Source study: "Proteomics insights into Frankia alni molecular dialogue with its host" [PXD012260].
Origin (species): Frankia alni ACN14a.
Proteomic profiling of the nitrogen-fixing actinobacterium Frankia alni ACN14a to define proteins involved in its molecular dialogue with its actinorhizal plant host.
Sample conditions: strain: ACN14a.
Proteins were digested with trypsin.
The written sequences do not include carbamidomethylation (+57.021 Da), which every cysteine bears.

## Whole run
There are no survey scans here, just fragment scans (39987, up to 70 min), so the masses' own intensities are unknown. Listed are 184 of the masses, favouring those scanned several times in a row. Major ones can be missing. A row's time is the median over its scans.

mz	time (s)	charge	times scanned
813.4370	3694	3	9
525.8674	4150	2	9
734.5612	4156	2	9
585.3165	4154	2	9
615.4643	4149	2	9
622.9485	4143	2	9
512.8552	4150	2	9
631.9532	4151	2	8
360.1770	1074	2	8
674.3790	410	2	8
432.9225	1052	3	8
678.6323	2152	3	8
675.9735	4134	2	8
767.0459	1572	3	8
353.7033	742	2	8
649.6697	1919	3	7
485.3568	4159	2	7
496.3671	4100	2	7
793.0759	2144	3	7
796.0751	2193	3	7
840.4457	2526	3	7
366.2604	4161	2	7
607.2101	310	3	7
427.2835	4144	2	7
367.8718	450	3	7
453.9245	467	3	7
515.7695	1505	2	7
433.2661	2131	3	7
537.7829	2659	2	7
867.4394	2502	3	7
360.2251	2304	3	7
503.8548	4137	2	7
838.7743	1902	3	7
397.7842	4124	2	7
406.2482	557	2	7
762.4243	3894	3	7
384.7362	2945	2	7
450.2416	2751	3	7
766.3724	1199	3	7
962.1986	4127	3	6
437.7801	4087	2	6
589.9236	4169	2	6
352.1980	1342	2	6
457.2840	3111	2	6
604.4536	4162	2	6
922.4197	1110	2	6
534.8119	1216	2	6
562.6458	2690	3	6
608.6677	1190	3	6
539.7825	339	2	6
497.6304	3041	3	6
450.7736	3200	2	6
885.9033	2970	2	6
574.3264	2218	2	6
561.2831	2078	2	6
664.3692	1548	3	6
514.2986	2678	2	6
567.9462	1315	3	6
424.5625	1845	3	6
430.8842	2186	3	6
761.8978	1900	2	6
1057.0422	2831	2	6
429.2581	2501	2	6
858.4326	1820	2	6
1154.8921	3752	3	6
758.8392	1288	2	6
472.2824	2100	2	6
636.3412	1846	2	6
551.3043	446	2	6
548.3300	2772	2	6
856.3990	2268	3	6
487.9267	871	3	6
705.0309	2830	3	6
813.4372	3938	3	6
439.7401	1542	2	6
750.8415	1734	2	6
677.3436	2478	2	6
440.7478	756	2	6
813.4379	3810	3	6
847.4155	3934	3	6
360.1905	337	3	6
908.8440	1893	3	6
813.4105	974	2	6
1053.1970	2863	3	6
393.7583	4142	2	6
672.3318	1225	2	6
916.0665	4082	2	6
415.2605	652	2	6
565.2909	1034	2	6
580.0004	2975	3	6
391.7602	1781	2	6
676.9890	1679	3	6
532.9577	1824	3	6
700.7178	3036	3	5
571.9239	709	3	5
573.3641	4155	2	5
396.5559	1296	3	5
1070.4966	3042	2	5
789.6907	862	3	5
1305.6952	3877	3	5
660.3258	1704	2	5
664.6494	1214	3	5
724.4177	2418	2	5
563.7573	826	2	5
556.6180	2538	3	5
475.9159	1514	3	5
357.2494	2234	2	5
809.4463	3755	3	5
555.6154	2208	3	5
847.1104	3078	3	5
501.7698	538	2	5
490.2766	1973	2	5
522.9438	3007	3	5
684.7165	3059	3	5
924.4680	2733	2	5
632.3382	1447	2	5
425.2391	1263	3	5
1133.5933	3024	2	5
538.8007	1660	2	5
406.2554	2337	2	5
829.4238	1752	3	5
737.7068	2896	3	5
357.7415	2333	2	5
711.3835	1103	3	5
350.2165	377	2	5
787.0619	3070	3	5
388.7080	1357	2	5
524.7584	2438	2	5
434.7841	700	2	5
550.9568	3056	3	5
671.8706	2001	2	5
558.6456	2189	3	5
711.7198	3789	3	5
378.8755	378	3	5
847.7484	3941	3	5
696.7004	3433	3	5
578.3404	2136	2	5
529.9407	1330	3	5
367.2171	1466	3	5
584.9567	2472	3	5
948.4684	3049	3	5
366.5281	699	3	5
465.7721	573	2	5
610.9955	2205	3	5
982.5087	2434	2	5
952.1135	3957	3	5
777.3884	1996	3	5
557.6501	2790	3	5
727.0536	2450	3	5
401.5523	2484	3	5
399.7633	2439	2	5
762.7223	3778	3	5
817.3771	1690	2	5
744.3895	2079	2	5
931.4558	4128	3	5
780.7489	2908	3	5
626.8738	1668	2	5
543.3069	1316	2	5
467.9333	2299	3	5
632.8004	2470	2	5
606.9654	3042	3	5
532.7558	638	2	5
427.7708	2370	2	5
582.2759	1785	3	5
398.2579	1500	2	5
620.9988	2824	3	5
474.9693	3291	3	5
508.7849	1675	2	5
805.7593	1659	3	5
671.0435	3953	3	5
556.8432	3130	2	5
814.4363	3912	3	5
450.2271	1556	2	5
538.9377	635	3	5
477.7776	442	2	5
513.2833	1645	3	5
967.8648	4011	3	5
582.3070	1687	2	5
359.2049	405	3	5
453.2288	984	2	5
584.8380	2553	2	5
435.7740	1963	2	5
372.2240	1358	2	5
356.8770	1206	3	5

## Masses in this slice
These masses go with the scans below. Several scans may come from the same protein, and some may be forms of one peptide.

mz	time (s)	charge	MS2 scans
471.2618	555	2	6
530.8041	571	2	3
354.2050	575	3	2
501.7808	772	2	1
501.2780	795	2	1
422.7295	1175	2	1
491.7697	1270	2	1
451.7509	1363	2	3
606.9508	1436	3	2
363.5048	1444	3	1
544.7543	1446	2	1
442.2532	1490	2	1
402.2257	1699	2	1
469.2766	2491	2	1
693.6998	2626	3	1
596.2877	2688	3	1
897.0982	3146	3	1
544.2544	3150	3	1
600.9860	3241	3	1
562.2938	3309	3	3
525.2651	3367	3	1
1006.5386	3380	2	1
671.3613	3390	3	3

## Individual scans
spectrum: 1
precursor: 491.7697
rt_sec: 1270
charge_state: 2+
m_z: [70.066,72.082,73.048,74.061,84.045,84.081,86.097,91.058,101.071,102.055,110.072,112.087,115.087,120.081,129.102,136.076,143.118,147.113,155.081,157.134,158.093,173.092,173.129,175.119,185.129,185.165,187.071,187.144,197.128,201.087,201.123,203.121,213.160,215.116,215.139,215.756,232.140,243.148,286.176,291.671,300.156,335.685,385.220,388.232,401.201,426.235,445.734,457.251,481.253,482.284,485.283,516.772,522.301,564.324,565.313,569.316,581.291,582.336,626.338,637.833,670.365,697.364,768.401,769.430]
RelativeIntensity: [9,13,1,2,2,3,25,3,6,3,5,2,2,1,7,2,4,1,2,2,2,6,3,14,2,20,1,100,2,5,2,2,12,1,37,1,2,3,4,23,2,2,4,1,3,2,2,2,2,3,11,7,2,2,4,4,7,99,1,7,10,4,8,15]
Shortlist:
1. TLADPPAAAR (99%)
Protein: Glycosyl transferase (FRAAL1870, Q0RPL1)
Fragment ions: imm(P) = 70.066, a1 = 74.061, imm(L/I) = 86.097, imm(R-NH3) = 112.087, LA-CO internal = 157.134, y1-NH3 = 158.093, y1 = 175.119, LA internal = 185.129, AD internal = 187.071, a2 = 187.144, b2-H2O = 197.128, b2 = 215.139, y5++ = 243.148, b3 = 286.176, y6++ = 291.671, LAD internal = 300.156, y4 = 388.232, b4 = 401.201, y5 = 485.283, y6-NH3 = 565.313, y6 = 582.336, y7 = 697.364, y8 = 768.401

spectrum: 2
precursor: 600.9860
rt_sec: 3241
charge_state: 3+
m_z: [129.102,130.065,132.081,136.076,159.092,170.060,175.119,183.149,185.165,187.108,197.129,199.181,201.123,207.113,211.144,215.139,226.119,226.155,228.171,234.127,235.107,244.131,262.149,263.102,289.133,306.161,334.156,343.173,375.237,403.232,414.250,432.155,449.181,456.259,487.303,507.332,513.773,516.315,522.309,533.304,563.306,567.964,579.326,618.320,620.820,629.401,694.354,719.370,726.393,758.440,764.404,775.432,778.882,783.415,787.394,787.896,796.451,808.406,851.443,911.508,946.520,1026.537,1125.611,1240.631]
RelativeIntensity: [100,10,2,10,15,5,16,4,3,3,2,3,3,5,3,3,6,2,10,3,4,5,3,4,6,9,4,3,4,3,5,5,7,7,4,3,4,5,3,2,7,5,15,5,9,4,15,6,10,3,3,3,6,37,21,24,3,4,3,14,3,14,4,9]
Shortlist:
1. VKWFDVDKGFGFLSR (99%)
Protein: CspB (csp, Q0RB22)
Fragment ions: imm(W) = 159.092, y1 = 175.119, LS internal = 201.123, b2-NH3 = 211.144, b2 = 228.171, FD-CO internal = 235.107, DK internal = 244.131, y2 = 262.149, FD internal = 263.102, WF-CO internal = 306.161, WF internal = 334.156, y3 = 375.237, b3 = 414.250, WFD internal = 449.181, y8++ = 456.259, y9++ = 513.773, y4 = 522.309, y10++ = 563.306, y14+++ = 567.964, y5 = 579.326, y11++ = 620.820, y12++ = 694.354, y6 = 726.393, y13-NH3++ = 778.882, y7 = 783.415, y13++ = 787.394, y13++ isotope = 787.896, y14++ = 851.443, y8 = 911.508, y9 = 1026.537, y10 = 1125.611, y11 = 1240.631

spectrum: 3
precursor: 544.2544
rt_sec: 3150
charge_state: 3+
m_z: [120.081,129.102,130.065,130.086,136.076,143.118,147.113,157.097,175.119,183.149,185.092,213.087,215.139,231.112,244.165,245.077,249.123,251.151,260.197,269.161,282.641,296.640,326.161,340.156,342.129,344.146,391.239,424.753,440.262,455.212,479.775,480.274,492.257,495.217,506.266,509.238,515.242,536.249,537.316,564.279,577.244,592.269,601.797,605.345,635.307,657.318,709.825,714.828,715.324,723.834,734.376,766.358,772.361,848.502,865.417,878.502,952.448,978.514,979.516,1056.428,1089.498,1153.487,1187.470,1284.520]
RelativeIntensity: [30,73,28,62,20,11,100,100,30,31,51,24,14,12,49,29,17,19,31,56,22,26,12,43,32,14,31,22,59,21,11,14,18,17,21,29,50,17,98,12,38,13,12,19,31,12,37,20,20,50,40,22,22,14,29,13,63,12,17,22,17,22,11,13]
Shortlist:
1. SPDELHSMVEDMIK (99%)
Protein: CspB (csp, Q0RB22)
Fragment ions: y1-H2O = 129.102, y1-NH3 = 130.086, y1 = 147.113, a2 = 157.097, b2 = 185.092, PD internal = 213.087, DE internal = 245.077, LH internal = 251.151, y2 = 260.197, b6++ = 340.156, PDE internal = 342.129, VED internal = 344.146, y3 = 391.239, PDEL internal = 455.212, DELH internal = 495.217, y4 = 506.266, y13+++ = 515.242, y9-H2O++ = 536.249, PDELH internal = 592.269, y10++ = 601.797, y5 = 635.307, y11-H2O++ = 657.318, y12-H2O++ = 714.828, y12-NH3++ = 715.324, y12++ = 723.834, y6 = 734.376, y13++ = 772.361, y7 = 865.417, y8 = 952.448, y9 = 1089.498

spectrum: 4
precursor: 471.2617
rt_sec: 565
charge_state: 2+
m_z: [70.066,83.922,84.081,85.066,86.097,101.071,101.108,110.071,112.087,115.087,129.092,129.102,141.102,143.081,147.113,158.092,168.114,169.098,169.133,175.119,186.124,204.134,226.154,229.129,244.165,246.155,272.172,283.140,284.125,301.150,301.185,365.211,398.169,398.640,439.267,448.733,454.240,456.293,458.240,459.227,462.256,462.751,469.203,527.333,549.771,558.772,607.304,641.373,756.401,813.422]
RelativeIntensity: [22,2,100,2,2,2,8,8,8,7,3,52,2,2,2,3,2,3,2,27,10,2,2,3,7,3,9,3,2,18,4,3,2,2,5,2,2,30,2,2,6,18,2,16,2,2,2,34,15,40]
Shortlist:
1. KGDNAPLAR (99%)
Protein: Large ribosomal subunit protein bL17 (rplQ, Q0RRP2)
Fragment ions: imm(P) = 70.066, imm(K-NH3) = 84.081, imm(L/I) = 86.097, a1 = 101.108, imm(R-NH3) = 112.087, y1-NH3 = 158.092, b2-H2O = 168.114, b2-NH3 = 169.098, y1 = 175.119, b2 = 186.124, y2-NH3 = 229.129, y2 = 246.155, b3-H2O = 283.140, b3-NH3 = 284.125, b3 = 301.150, b4-NH3 = 398.169, y4-NH3 = 439.267, y4 = 456.293, parent-H2O++ = 462.256, parent-NH3++ = 462.751, b5-NH3 = 469.203, y5 = 527.333, y6 = 641.373, y7 = 756.401, y8 = 813.422

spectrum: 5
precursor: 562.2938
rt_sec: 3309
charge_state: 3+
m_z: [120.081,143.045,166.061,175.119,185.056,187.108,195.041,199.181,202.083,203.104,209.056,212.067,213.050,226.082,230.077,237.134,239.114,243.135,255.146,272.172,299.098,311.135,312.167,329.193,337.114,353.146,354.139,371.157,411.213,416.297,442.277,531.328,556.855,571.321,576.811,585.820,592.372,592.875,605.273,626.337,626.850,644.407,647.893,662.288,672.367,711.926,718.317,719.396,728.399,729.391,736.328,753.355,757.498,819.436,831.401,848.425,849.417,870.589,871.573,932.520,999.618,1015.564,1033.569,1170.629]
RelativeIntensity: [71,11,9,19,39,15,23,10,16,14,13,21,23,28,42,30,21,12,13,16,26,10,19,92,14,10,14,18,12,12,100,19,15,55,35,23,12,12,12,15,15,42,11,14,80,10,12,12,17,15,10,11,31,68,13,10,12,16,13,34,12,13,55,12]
Shortlist:
1. DNSVVHTLFTEIGPR (99%)
Protein: Large ribosomal subunit protein bL17 (rplQ, Q0RRP2)
Fragment ions: imm(F) = 120.081, y1 = 175.119, SV internal = 187.108, a2 = 202.083, b2-H2O = 212.067, b2-NH3 = 213.050, b2 = 230.077, VH internal = 237.134, HT internal = 239.114, EI internal = 243.135, y2-NH3 = 255.146, y2 = 272.172, b3-H2O = 299.098, y3-NH3 = 312.167, y3 = 329.193, y4 = 442.277, y5 = 571.321, y10-H2O++ = 576.811, y10++ = 585.820, y6 = 672.367, y13-H2O++ = 719.396, y13++ = 728.399, b7-NH3 = 736.328, b7 = 753.355, y7 = 819.436, b8-H2O = 848.425, b8-NH3 = 849.417, y8 = 932.520, y9-H2O = 1015.564, y9 = 1033.569, y10 = 1170.629
Likely also present: ENQQALELLLDRLK (3+, m/z 561.65): y3 = 416.297, y4 = 531.328, y5 = 644.407, y6 = 757.498, y8 = 999.618

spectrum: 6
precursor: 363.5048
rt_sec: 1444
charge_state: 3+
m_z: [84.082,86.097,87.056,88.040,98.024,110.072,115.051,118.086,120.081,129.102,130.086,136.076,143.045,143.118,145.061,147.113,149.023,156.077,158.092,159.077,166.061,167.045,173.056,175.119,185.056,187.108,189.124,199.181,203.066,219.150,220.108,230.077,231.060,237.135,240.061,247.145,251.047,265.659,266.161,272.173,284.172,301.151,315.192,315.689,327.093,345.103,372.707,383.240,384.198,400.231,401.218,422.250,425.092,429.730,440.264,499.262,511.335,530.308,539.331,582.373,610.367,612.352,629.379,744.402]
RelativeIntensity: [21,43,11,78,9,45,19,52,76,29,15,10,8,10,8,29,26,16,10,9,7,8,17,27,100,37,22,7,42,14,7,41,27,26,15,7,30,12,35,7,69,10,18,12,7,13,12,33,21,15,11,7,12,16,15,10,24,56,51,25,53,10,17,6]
Shortlist:
1. DDGGDVFVHK (99%)
Protein: CspB (csp, Q0RB22)
Fragment ions: imm(K-NH3) = 84.082, a1 = 88.040, imm(H) = 110.072, imm(F) = 120.081, y1-H2O = 129.102, y1-NH3 = 130.086, y1 = 147.113, a2 = 203.066, DGG internal = 230.077, b2 = 231.060, y4++ = 265.659, y2-H2O = 266.161, y2 = 284.172, y5++ = 315.192, b4-H2O = 327.093, b4 = 345.103, y6++ = 372.707, y3 = 383.240, y7++ = 401.218, y8++ = 429.730, y4 = 530.308, y5-NH3 = 612.352, y5 = 629.379, y6 = 744.402

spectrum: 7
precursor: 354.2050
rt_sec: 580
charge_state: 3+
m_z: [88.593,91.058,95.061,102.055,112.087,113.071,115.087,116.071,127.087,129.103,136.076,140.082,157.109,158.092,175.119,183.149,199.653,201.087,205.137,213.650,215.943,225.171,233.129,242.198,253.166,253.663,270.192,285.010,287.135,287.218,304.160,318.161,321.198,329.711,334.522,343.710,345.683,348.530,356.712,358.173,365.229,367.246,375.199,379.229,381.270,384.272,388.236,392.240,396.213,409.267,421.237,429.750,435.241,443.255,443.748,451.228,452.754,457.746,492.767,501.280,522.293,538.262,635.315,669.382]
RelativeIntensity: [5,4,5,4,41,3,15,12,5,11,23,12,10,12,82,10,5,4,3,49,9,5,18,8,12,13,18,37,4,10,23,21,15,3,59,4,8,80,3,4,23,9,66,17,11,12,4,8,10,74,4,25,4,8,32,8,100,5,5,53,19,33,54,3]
Shortlist:
1. RLRPYAER (99%)
Protein: Large ribosomal subunit protein bL17 (rplQ, Q0RRP2)
Fragment ions: imm(E) = 102.055, imm(R-NH3) = 112.087, b2-NH3++ = 127.087, imm(Y) = 136.076, y1-H2O = 157.109, y1-NH3 = 158.092, y1 = 175.119, AE internal = 201.087, b3-NH3++ = 205.137, b3++ = 213.650, a2 = 242.198, b2-NH3 = 253.166, b4-NH3++ = 253.663, b2 = 270.192, y2-NH3 = 287.135, y2 = 304.160, y5++ = 318.161, b5++ = 343.710, parent-NH3+++ = 348.530, y3-NH3 = 358.173, LRP internal = 367.246, y3 = 375.199, b6++ = 379.229, y6++ = 396.213, b3-NH3 = 409.267, b7++ = 443.748, y7++ = 452.754, y4 = 538.262, y5 = 635.315, b5-NH3 = 669.382

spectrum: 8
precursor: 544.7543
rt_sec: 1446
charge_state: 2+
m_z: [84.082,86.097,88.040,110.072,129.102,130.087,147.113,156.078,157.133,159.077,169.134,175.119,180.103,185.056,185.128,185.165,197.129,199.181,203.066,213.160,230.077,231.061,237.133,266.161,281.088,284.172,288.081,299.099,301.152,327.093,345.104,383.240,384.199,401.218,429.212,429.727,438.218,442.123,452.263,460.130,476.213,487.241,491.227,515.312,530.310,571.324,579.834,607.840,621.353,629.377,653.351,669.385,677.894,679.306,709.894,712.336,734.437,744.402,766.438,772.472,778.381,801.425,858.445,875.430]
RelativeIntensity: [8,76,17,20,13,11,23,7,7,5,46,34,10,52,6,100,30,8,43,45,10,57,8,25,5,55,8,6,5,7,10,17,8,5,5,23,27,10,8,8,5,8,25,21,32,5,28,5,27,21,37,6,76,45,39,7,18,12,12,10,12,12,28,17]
The same neutral mass as scan 6, at another charge and at about the same time. Recurring here: scan 6's y1, y2, y3, y4, y5, y6, y7++ and y8++.
Shortlist:
1. DDGGDVFVHK (99%)
Protein: CspB (csp, Q0RB22)
Fragment ions: imm(K-NH3) = 84.082, a1 = 88.040, imm(H) = 110.072, y1-H2O = 129.102, y1-NH3 = 130.087, y1 = 147.113, a2 = 203.066, DGG internal = 230.077, b2 = 231.061, y2-H2O = 266.161, y2 = 284.172, b3 = 288.081, b4-H2O = 327.093, b4 = 345.104, y3 = 383.240, y7++ = 401.218, y8++ = 429.727, b5-H2O = 442.123, b5 = 460.130, y9++ = 487.241, y4 = 530.310, y5 = 629.377, y6 = 744.402, y7 = 801.425, y8 = 858.445

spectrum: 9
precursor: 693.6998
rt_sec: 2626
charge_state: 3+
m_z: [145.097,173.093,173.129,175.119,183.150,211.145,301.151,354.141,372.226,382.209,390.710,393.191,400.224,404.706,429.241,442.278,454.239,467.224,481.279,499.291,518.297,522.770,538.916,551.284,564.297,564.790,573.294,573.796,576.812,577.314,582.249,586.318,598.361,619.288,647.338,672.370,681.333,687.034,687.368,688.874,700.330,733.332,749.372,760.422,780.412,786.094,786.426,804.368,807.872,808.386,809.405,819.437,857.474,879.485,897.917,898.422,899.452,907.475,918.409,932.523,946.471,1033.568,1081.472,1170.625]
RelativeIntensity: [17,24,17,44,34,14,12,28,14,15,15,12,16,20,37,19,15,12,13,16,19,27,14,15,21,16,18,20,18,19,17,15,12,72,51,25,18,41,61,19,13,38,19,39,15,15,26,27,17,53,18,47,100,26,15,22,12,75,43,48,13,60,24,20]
Shortlist:
1. HVRDNSVVHTLFTEIGPR via the M+2 peak (90%)
Protein: Large ribosomal subunit protein bL17 (rplQ, Q0RRP2)
Fragment ions: y1 = 175.119, NSV internal = 301.151, b7++ = 404.706, y4 = 442.278, b8++ = 454.239, b9++ = 522.770, b10++ = 573.294, b10++ isotope = 573.796, y10-H2O++ = 576.812, y10-H2O++ isotope = 577.314, y6 = 672.370, parent-H2O+++ = 687.034, parent-NH3+++ = 687.368, b14-H2O++ = 809.405, y7 = 819.437, a8 = 879.485, b8 = 907.475, y8 = 932.523, y9 = 1033.568, y10 = 1170.625

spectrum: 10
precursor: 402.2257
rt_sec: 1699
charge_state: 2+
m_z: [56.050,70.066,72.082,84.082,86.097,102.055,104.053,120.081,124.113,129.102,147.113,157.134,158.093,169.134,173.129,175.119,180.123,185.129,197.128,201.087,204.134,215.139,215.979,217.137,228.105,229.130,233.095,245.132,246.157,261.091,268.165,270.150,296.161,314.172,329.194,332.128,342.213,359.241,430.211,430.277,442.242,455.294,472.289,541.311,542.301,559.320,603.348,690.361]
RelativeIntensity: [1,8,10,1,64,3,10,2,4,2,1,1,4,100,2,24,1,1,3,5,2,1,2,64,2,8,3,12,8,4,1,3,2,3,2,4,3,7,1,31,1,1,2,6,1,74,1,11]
Shortlist:
1. LMEAIAR (70%)
2. LMEALAR (30%)
Protein: Uncharacterized protein (FRAAL5174, Q0RFD2)
Fragment ions (first sequence): imm(L/I) = 86.097, imm(E) = 102.055, imm(M) = 104.053, AI-CO internal = 157.134, y1-NH3 = 158.093, y1 = 175.119, AI internal = 185.129, EA internal = 201.087, a2 = 217.137, y2-NH3 = 229.130, ME-CO internal = 233.095, b2 = 245.132, y2 = 246.157, ME internal = 261.091, EAI-H2O internal = 296.161, EAI internal = 314.172, MEA internal = 332.128, y3-NH3 = 342.213, y3 = 359.241, y4 = 430.277, y5-H2O = 541.311, y5 = 559.320, y6 = 690.361

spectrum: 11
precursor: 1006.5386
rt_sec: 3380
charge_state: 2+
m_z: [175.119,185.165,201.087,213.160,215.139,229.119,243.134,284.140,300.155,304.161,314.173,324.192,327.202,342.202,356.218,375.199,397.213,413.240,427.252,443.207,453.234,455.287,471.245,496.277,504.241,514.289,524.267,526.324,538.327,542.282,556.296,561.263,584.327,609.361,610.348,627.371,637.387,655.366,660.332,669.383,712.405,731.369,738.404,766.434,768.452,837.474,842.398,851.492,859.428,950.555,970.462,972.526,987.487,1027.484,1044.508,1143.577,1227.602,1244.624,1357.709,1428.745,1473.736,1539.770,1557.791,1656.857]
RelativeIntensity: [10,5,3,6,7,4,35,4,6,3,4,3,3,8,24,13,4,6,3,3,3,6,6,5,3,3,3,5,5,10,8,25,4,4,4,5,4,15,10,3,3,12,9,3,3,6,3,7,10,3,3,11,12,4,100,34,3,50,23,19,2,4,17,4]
Shortlist:
1. IELVEALTVGQQAVGEAER (99%)
Protein: Large ribosomal subunit protein bL17 (rplQ, Q0RRP2)
Fragment ions: y1 = 175.119, LV-CO internal = 185.165, EA internal = 201.087, LV internal = 213.160, a2 = 215.139, VE internal = 229.119, b2 = 243.134, VEA internal = 300.155, y2 = 304.161, EAL internal = 314.173, ELV-H2O internal = 324.192, ELV internal = 342.202, b3 = 356.218, y3 = 375.199, LVEA internal = 413.240, b4 = 455.287, ELVE internal = 471.245, y4 = 504.241, y5 = 561.263, b5 = 584.327, a6 = 627.371, b6 = 655.366, y6 = 660.332, y7 = 731.369, b7 = 768.452, y8-NH3 = 842.398, b8-H2O = 851.492, y8 = 859.428, b9-H2O = 950.555, y9-NH3 = 970.462, y9 = 987.487, y10-NH3 = 1027.484, y10 = 1044.508, y11 = 1143.577, y12-NH3 = 1227.602, y12 = 1244.624, y13 = 1357.709, y14 = 1428.745, y15-H2O = 1539.770, y15 = 1557.791, y16 = 1656.857

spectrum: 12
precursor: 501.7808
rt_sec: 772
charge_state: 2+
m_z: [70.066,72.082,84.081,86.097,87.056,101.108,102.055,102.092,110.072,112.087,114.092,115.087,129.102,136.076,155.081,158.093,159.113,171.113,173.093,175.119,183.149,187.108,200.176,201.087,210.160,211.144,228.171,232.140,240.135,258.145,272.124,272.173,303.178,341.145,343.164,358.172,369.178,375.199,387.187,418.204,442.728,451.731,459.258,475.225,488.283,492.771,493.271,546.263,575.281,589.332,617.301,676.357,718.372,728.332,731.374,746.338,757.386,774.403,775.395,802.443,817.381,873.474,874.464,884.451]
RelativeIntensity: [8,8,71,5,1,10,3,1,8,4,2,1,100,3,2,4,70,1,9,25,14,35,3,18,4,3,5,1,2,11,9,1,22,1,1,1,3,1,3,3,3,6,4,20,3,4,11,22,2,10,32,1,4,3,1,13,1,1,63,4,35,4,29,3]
Shortlist:
1. KVGETLAER (99%)
Protein: Uncharacterized protein (FRAAL5174, Q0RFD2)
Fragment ions: imm(V) = 72.082, imm(K-NH3) = 84.081, imm(L/I) = 86.097, a1 = 101.108, imm(E) = 102.055, imm(R-NH3) = 112.087, y1-NH3 = 158.093, y1 = 175.119, a2 = 200.176, b2-H2O = 210.160, b2-NH3 = 211.144, b2 = 228.171, b5++ = 258.145, y3-NH3 = 358.172, y3 = 375.199, y4 = 488.283, parent-NH3++ = 493.271, y5 = 589.332, y6 = 718.372, y7-H2O = 757.386, y7 = 775.395, y8 = 874.464
Likely also present: SVAEAAGDAGR (2+, m/z 502.24): b2 = 187.108, y2 = 232.140, y3 = 303.178, b4 = 387.187, y4 = 418.204, y5 = 475.225, y6 = 546.263, y7 = 617.301, y8 = 746.338, y9 = 817.381

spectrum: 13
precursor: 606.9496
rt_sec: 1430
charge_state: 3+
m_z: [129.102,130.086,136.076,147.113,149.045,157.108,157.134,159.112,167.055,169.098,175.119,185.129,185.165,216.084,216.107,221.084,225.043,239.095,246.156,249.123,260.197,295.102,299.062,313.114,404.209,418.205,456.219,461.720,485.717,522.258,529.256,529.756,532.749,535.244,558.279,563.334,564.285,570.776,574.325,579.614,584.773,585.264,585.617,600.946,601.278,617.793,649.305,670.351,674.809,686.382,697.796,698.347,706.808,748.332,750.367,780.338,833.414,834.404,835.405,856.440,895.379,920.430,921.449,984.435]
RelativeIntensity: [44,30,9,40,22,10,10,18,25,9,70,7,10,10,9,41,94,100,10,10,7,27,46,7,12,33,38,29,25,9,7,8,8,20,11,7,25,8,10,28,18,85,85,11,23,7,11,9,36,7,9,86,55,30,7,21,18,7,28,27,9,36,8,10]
Shortlist:
1. RSPDELHSM[Oxidation]VEDM[Oxidation]IK (99%)
Protein: CspB (csp, Q0RB22)
Fragment ions: y1-H2O = 129.102, y1-NH3 = 130.086, y1 = 147.113, y2 = 260.197, b7++ = 418.205, b4 = 456.219, b8++ = 461.720, y4 = 522.258, b9++ = 535.244, b10++ = 584.773, b5 = 585.264, parent-CH4SO+++ = 585.617, parent-H2O+++ = 600.946, parent-NH3+++ = 601.278, y10++ = 617.793, a6 = 670.351, b12-H2O++ = 697.796, b6 = 698.347, b12++ = 706.808, y6 = 750.367, b7 = 835.405, y8 = 984.435

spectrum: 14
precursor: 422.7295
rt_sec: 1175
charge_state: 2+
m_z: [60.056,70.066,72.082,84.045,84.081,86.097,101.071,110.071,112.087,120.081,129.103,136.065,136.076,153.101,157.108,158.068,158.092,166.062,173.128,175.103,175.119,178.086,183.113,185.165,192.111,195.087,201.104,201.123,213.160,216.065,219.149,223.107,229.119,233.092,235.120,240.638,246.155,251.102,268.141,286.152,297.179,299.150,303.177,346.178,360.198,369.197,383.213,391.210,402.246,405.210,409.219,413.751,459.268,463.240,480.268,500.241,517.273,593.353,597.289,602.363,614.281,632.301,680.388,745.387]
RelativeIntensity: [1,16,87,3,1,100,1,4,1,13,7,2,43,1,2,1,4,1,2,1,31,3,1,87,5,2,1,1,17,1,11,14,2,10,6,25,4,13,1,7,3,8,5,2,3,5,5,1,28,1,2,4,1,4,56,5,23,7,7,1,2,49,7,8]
Shortlist:
1. VLDDVQR (99%)
Protein: CspB (csp, Q0RB22)
Fragment ions: imm(V) = 72.082, imm(Q-NH3) = 84.045, imm(L/I) = 86.097, imm(Q) = 101.071, imm(R-NH3) = 112.087, y1-H2O = 157.108, y1-NH3 = 158.092, y1 = 175.119, a2 = 185.165, LD-CO internal = 201.123, b2 = 213.160, LD internal = 229.119, y2-NH3 = 286.152, y2 = 303.177, y3 = 402.246, y4 = 517.273, y5 = 632.301, y6 = 745.387
Likely also present: YSLPHAR (2+, m/z 422.23): y2 = 246.155, b2 = 251.102, y3 = 383.213, y4 = 480.268, y5 = 593.353, y6 = 680.388

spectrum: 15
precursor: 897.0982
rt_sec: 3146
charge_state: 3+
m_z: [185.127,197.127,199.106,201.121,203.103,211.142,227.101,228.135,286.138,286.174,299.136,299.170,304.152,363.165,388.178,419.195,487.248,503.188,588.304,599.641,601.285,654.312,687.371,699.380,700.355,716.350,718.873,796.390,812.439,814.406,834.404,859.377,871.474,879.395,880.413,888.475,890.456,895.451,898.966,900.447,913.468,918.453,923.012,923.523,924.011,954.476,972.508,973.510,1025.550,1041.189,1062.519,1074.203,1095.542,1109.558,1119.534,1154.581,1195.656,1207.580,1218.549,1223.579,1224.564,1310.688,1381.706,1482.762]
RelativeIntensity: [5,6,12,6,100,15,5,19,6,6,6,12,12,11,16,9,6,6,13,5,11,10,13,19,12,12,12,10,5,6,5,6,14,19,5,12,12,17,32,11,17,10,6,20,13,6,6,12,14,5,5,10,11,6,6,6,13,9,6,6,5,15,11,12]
Shortlist:
1. STQAVGGVGGVPTSAPSNGM[Oxidation]PSLGPYTPS (90%)
Protein: Uncharacterized protein (FRAAL5174, Q0RFD2)
Fragment ions: y2 = 203.103, AVG internal = 228.135, y3-H2O = 286.138, b3-H2O = 299.136, QAV internal = 299.170, y3 = 304.152, b4 = 388.178, b5 = 487.248, PSNGM[Oxidation] internal = 503.188, b7 = 601.285, b8 = 700.355, y7-H2O = 716.350, b10-H2O = 796.390, b10 = 814.406, y27+++ = 834.404, b11-H2O = 895.451, y9-H2O = 900.447, b11 = 913.468, y9 = 918.453, y12-H2O = 1218.549

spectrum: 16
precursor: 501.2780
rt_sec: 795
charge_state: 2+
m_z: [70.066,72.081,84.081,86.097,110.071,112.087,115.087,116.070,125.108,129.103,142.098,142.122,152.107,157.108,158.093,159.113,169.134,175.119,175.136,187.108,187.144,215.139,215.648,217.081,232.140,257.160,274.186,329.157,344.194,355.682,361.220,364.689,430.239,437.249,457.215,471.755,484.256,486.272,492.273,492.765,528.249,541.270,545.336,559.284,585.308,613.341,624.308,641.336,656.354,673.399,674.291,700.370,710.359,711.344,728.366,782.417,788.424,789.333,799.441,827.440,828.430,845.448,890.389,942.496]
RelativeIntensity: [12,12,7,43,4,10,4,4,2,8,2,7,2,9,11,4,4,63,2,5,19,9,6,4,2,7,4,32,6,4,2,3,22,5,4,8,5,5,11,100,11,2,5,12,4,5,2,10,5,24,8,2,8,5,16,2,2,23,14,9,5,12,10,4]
Shortlist:
1. RGDQALSVR (99%)
Protein: CspB (csp, Q0RB22)
Fragment ions: imm(V) = 72.081, imm(L/I) = 86.097, imm(R-NH3) = 112.087, y1-H2O = 157.108, y1-NH3 = 158.093, SV-CO internal = 159.113, y1 = 175.119, SV internal = 187.108, y2-NH3 = 257.160, y2 = 274.186, b3 = 329.157, y3-NH3 = 344.194, b7-H2O++ = 355.682, y3 = 361.220, b7++ = 364.689, b4 = 457.215, parent-H2O++ = 492.273, parent-NH3++ = 492.765, b5 = 528.249, y5 = 545.336, a6 = 613.341, b6-NH3 = 624.308, b6 = 641.336, y6 = 673.399, a7 = 700.370, b7-H2O = 710.359, b7-NH3 = 711.344, b7 = 728.366, y7 = 788.424, a8 = 799.441, b8 = 827.440, y8-NH3 = 828.430, y8 = 845.448
Likely also present: LTDDEPTGR (2+, m/z 502.24): b2 = 215.139, y2 = 232.140, y4 = 430.239, y5 = 559.284, y7 = 789.333, y8 = 890.389

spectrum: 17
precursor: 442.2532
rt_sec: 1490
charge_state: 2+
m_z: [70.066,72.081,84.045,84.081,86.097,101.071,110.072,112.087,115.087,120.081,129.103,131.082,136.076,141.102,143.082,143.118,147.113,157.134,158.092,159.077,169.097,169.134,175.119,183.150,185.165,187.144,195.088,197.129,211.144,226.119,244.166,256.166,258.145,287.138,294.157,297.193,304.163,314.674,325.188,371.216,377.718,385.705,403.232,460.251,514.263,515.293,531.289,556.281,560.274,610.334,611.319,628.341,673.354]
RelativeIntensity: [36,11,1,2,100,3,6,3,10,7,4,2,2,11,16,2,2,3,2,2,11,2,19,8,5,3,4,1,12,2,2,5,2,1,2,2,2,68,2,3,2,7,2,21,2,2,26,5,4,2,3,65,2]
Shortlist:
1. AALPAGVER (99%)
Protein: CspB (csp, Q0RB22)
Fragment ions: imm(P) = 70.066, imm(V) = 72.081, imm(E-H2O) = 84.045, imm(L/I) = 86.097, imm(R-NH3) = 112.087, a2 = 115.087, PA-CO internal = 141.102, b2 = 143.082, y1-NH3 = 158.092, PA internal = 169.097, y1 = 175.119, LP-CO internal = 183.150, LP internal = 211.144, PAG internal = 226.119, b3 = 256.166, y2-NH3 = 287.138, y2 = 304.163, y6++ = 314.674, PAGV internal = 325.188, y7++ = 371.216, y3 = 403.232, y4 = 460.251, y5-NH3 = 514.263, y5 = 531.289, y6-H2O = 610.334, y6-NH3 = 611.319, y6 = 628.341

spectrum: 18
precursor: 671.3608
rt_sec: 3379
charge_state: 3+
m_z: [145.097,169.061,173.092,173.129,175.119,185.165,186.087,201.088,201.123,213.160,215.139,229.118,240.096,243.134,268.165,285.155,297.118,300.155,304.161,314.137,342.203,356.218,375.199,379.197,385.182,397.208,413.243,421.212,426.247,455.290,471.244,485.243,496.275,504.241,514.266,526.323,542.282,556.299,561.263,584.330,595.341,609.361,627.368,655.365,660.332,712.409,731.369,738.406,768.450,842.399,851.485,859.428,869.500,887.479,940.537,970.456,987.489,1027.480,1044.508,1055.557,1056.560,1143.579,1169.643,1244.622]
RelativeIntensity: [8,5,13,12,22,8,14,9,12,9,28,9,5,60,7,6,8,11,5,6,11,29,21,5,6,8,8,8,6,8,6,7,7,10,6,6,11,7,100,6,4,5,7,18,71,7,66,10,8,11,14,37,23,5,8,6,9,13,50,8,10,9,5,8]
The same neutral mass as scan 11, in a different charge state and at about the same time. The peaks in common include that scan's y5, y6, y7, y8, y9, y10, y11 and y12.
Shortlist:
1. IELVEALTVGQQAVGEAER (99%)
Protein: Large ribosomal subunit protein bL17 (rplQ, Q0RRP2)
Fragment ions: EA-CO internal = 173.092, TV-CO internal = 173.129, y1 = 175.119, LV-CO internal = 185.165, GQ internal = 186.087, EA internal = 201.088, TV internal = 201.123, LV internal = 213.160, a2 = 215.139, VE internal = 229.118, b2 = 243.134, VGQ internal = 285.155, VEA internal = 300.155, y2 = 304.161, ELV internal = 342.203, b3 = 356.218, y3 = 375.199, GQQA internal = 385.182, LVEA internal = 413.243, y8-H2O++ = 421.212, b4 = 455.290, ELVE internal = 471.244, y9-H2O++ = 485.243, y4 = 504.241, y5 = 561.263, b5 = 584.330, a6 = 627.368, b6 = 655.365, y6 = 660.332, y7 = 731.369, b7 = 768.450, y8-NH3 = 842.399, b8-H2O = 851.485, y8 = 859.428, b8 = 869.500, y9-NH3 = 970.456, y9 = 987.489, y10-NH3 = 1027.480, y10 = 1044.508, y11 = 1143.579, y12 = 1244.622

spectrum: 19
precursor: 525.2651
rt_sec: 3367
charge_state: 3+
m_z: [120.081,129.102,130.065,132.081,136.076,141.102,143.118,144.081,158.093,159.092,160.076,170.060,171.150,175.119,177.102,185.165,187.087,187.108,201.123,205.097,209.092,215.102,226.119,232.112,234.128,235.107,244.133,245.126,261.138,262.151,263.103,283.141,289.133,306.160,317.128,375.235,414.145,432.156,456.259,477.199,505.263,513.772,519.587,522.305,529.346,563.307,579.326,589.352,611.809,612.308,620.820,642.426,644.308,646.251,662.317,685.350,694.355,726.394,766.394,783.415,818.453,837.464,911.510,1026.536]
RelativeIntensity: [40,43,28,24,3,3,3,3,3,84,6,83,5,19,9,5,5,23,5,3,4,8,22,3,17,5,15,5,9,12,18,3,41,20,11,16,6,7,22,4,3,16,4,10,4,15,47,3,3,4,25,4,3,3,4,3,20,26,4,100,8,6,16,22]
Against scan 2, this peptide measures about 227.16 Da lighter. The peaks in common include that scan's y7, y8, y8++, y9, y9++, y10++, y11++ and y12++.
Shortlist:
1. WFDVDKGFGFLSR (99%)
Protein: CspB (csp, Q0RB22)
Fragment ions: imm(F) = 120.081, y1-NH3 = 158.093, imm(W) = 159.092, y1 = 175.119, GF-CO internal = 177.102, DV-CO internal = 187.108, LS internal = 201.123, GF internal = 205.097, DV internal = 215.102, FD-CO internal = 235.107, y2-NH3 = 245.126, y2 = 262.151, FD internal = 263.103, a2 = 306.160, y3 = 375.235, y8++ = 456.259, FDVD internal = 477.199, y9-NH3++ = 505.263, y9++ = 513.772, parent-NH3+++ = 519.587, y4 = 522.305, y10++ = 563.307, y5 = 579.326, y11-H2O++ = 611.809, y11-NH3++ = 612.308, y11++ = 620.820, y12-H2O++ = 685.350, y12++ = 694.355, y6 = 726.394, y7-NH3 = 766.394, y7 = 783.415, y8 = 911.510, y9 = 1026.536

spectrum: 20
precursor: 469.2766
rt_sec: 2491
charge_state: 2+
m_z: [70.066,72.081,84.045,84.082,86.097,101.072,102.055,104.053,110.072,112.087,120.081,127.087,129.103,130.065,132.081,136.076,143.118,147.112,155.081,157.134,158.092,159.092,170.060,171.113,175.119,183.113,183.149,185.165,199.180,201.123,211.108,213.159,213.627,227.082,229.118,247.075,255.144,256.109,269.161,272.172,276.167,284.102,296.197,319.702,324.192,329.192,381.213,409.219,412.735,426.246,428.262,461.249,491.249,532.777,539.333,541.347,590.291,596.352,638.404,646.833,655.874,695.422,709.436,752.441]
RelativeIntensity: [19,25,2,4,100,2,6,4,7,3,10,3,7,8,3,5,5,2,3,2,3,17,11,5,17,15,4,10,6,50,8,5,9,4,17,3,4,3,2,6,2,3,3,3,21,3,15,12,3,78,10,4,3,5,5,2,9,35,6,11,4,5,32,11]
Shortlist:
1. EVLGLPGPR (99%)
Protein: Glycosyl transferase (FRAAL1870, Q0RPL1)
Fragment ions: imm(P) = 70.066, imm(V) = 72.081, imm(E-H2O) = 84.045, imm(L/I) = 86.097, a1 = 102.055, imm(R-NH3) = 112.087, PG-CO internal = 127.087, LG-CO internal = 143.118, PG internal = 155.081, y1-NH3 = 158.092, LG internal = 171.113, y1 = 175.119, VL-CO internal = 185.165, a2 = 201.123, b2-H2O = 211.108, VL internal = 213.159, y4++ = 213.627, b2 = 229.118, y2-NH3 = 255.144, y2 = 272.172, b3-H2O = 324.192, y3 = 329.192, b4-H2O = 381.213, y4-NH3 = 409.219, y4 = 426.246, y5 = 539.333, y6 = 596.352, y7 = 709.436

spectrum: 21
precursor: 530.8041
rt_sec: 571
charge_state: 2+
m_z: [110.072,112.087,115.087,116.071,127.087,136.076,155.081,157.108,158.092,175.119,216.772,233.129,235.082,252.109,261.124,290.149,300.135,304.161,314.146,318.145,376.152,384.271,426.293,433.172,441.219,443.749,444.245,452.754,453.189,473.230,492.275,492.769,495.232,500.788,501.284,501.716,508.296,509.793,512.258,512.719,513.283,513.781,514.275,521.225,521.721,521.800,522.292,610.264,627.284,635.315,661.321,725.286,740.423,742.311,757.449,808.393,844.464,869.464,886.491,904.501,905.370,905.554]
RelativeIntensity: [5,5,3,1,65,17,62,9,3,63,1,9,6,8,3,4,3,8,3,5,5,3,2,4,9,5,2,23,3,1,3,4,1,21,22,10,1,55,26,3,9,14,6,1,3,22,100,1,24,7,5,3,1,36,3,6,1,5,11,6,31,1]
The same neutral mass as scan 7, at another charge and at about the same time. Recurring here: scan 7's b7++, y1, y2, y5 and y7++.
Shortlist:
1. RLRPYAER (95%)
Protein: Large ribosomal subunit protein bL17 (rplQ, Q0RRP2)
Fragment ions: imm(R-NH3) = 112.087, imm(Y) = 136.076, y1-H2O = 157.108, y1-NH3 = 158.092, y1 = 175.119, y4-NH3++ = 261.124, y2 = 304.161, b3 = 426.293, b7++ = 443.749, y7-NH3++ = 444.245, y7++ = 452.754, parent-H2O++ = 521.800, parent-NH3++ = 522.292, y5 = 635.315, b6-NH3 = 740.423, b6 = 757.449, b7-NH3 = 869.464, b7 = 886.491, y7 = 904.501
Likely also present: GPYDDAHER (2+, m/z 530.23): b2 = 155.081, b3 = 318.145, b4 = 433.172, y3 = 441.219, y4 = 512.258, y5 = 627.284, y6 = 742.311, y7 = 905.370

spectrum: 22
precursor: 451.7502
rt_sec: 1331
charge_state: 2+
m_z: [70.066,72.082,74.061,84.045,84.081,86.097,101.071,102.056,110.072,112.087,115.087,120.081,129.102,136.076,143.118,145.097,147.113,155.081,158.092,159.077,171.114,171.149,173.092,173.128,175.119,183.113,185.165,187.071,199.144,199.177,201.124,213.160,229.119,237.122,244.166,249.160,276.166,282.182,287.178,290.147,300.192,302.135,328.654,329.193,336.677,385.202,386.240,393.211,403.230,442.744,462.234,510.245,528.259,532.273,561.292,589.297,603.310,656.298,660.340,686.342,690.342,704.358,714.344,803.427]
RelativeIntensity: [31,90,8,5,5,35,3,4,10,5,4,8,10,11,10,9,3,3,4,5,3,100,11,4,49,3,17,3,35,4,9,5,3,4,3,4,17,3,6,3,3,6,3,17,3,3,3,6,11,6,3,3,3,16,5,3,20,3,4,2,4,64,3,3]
Shortlist:
1. VVTAEIDR (99%)
Protein: Glycosyl transferase (FRAAL1870, Q0RPL1)
Fragment ions: imm(V) = 72.082, imm(T) = 74.061, imm(E-H2O) = 84.045, imm(L/I) = 86.097, imm(E) = 102.056, imm(R-NH3) = 112.087, TA-CO internal = 145.097, TA-H2O internal = 155.081, y1-NH3 = 158.092, a2 = 171.149, TA internal = 173.092, VT-CO internal = 173.128, y1 = 175.119, VT-H2O internal = 183.113, b2 = 199.144, VT internal = 201.124, ID internal = 229.119, b3-H2O = 282.182, y2 = 290.147, b3 = 300.192, TAE internal = 302.135, y7-H2O++ = 393.211, y3 = 403.230, parent-H2O++ = 442.744, y4 = 532.273, y5 = 603.310, y6-H2O = 686.342, y6 = 704.358, y7 = 803.427

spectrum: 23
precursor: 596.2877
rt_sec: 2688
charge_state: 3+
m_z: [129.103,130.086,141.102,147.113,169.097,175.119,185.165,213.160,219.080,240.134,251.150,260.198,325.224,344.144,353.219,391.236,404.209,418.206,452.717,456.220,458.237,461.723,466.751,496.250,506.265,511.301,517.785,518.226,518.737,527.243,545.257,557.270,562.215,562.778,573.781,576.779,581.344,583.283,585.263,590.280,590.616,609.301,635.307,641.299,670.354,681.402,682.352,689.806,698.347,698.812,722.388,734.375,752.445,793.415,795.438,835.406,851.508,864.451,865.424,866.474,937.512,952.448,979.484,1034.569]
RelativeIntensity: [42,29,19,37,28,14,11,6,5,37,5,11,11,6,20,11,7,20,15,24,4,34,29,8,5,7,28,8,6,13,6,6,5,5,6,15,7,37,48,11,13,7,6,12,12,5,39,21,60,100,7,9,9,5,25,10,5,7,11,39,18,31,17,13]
Compared with scan 13, this peptide measures about 31.99 Da lighter. The peaks in common include scan 13's b4, b5, b6, b7, b7++, b8++, y1 and y2. Shifted by that mass: scan 13's y8 to 952.448.
Shortlist:
1. RSPDELHSMVEDMIK (99%)
Protein: CspB (csp, Q0RB22)
Fragment ions: y1-H2O = 129.103, y1-NH3 = 130.086, y1 = 147.113, SM internal = 219.080, LH internal = 251.150, y2 = 260.198, VED internal = 344.144, y3 = 391.236, b7++ = 418.206, b8-H2O++ = 452.717, b4 = 456.220, b8++ = 461.723, y4 = 506.265, b9++ = 527.243, y9++ = 545.257, a5 = 557.270, b10++ = 576.779, b5 = 585.263, parent-H2O+++ = 590.280, parent-NH3+++ = 590.616, y5 = 635.307, b11++ = 641.299, a6 = 670.354, b12-H2O++ = 689.806, b6 = 698.347, b12++ = 698.812, y6 = 734.375, b7 = 835.406, y7 = 865.424, y8 = 952.448
Likely also present: GVPAALVSSSFR (2+, m/z 595.83): y1 = 175.119, y4 = 496.250, y5 = 583.283, y6 = 682.352, y7 = 795.438, y8 = 866.474, y9 = 937.512, y10 = 1034.569

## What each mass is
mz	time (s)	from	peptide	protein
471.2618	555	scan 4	KGDNAPLAR	rplQ
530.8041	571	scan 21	RLRPYAER	rplQ
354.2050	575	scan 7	RLRPYAER	rplQ
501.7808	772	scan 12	KVGETLAER	Uncharacterized protein (Q0RFD2)
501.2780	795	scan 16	RGDQALSVR	csp
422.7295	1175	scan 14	VLDDVQR	csp
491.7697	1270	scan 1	TLADPPAAAR	Glycosyl transferase (Q0RPL1)
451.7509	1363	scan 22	VVTAEIDR	Glycosyl transferase (Q0RPL1)
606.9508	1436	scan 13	RSPDELHSM[Oxidation]VEDM[Oxidation]IK	csp
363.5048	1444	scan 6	DDGGDVFVHK	csp
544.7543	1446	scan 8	DDGGDVFVHK	csp
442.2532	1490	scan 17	AALPAGVER	csp
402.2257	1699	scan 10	LMEAIAR (I or L uncertain)	Uncharacterized protein (Q0RFD2)
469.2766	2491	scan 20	EVLGLPGPR	Glycosyl transferase (Q0RPL1)
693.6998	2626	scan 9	HVRDNSVVHTLFTEIGPR via the M+2 peak	rplQ
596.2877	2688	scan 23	RSPDELHSMVEDMIK	csp
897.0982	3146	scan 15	STQAVGGVGGVPTSAPSNGM[Oxidation]PSLGPYTPS	Uncharacterized protein (Q0RFD2)
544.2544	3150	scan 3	SPDELHSMVEDMIK	csp
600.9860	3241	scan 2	VKWFDVDKGFGFLSR	csp
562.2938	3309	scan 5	DNSVVHTLFTEIGPR	rplQ
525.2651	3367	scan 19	WFDVDKGFGFLSR	csp
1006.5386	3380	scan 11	IELVEALTVGQQAVGEAER	rplQ
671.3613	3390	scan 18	IELVEALTVGQQAVGEAER	rplQ

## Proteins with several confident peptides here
- Scans 1, 20 and 22: 3 peptides of Glycosyl transferase (FRAAL1870, Q0RPL1). These scans cover residues 192-200, 429-438 and 462-469 of its 609 residues.
- Scans 2, 3, 6, 8, 13, 14, 16, 17, 19 and 23: 8 peptides of CspB (csp, Q0RB22). These scans cover residues 6-39, 55-63 and 81-102 of its 131 residues.
- Scans 4, 5, 7, 9, 11, 18 and 21: 5 peptides of Large ribosomal subunit protein bL17 (rplQ, Q0RRP2). These scans cover residues 43-50, 69-86 and 104-131 of its 204 residues.
- Scans 10, 12 and 15: 3 peptides of Uncharacterized protein (FRAAL5174, Q0RFD2). These scans cover residues 28-72 of its 72 residues.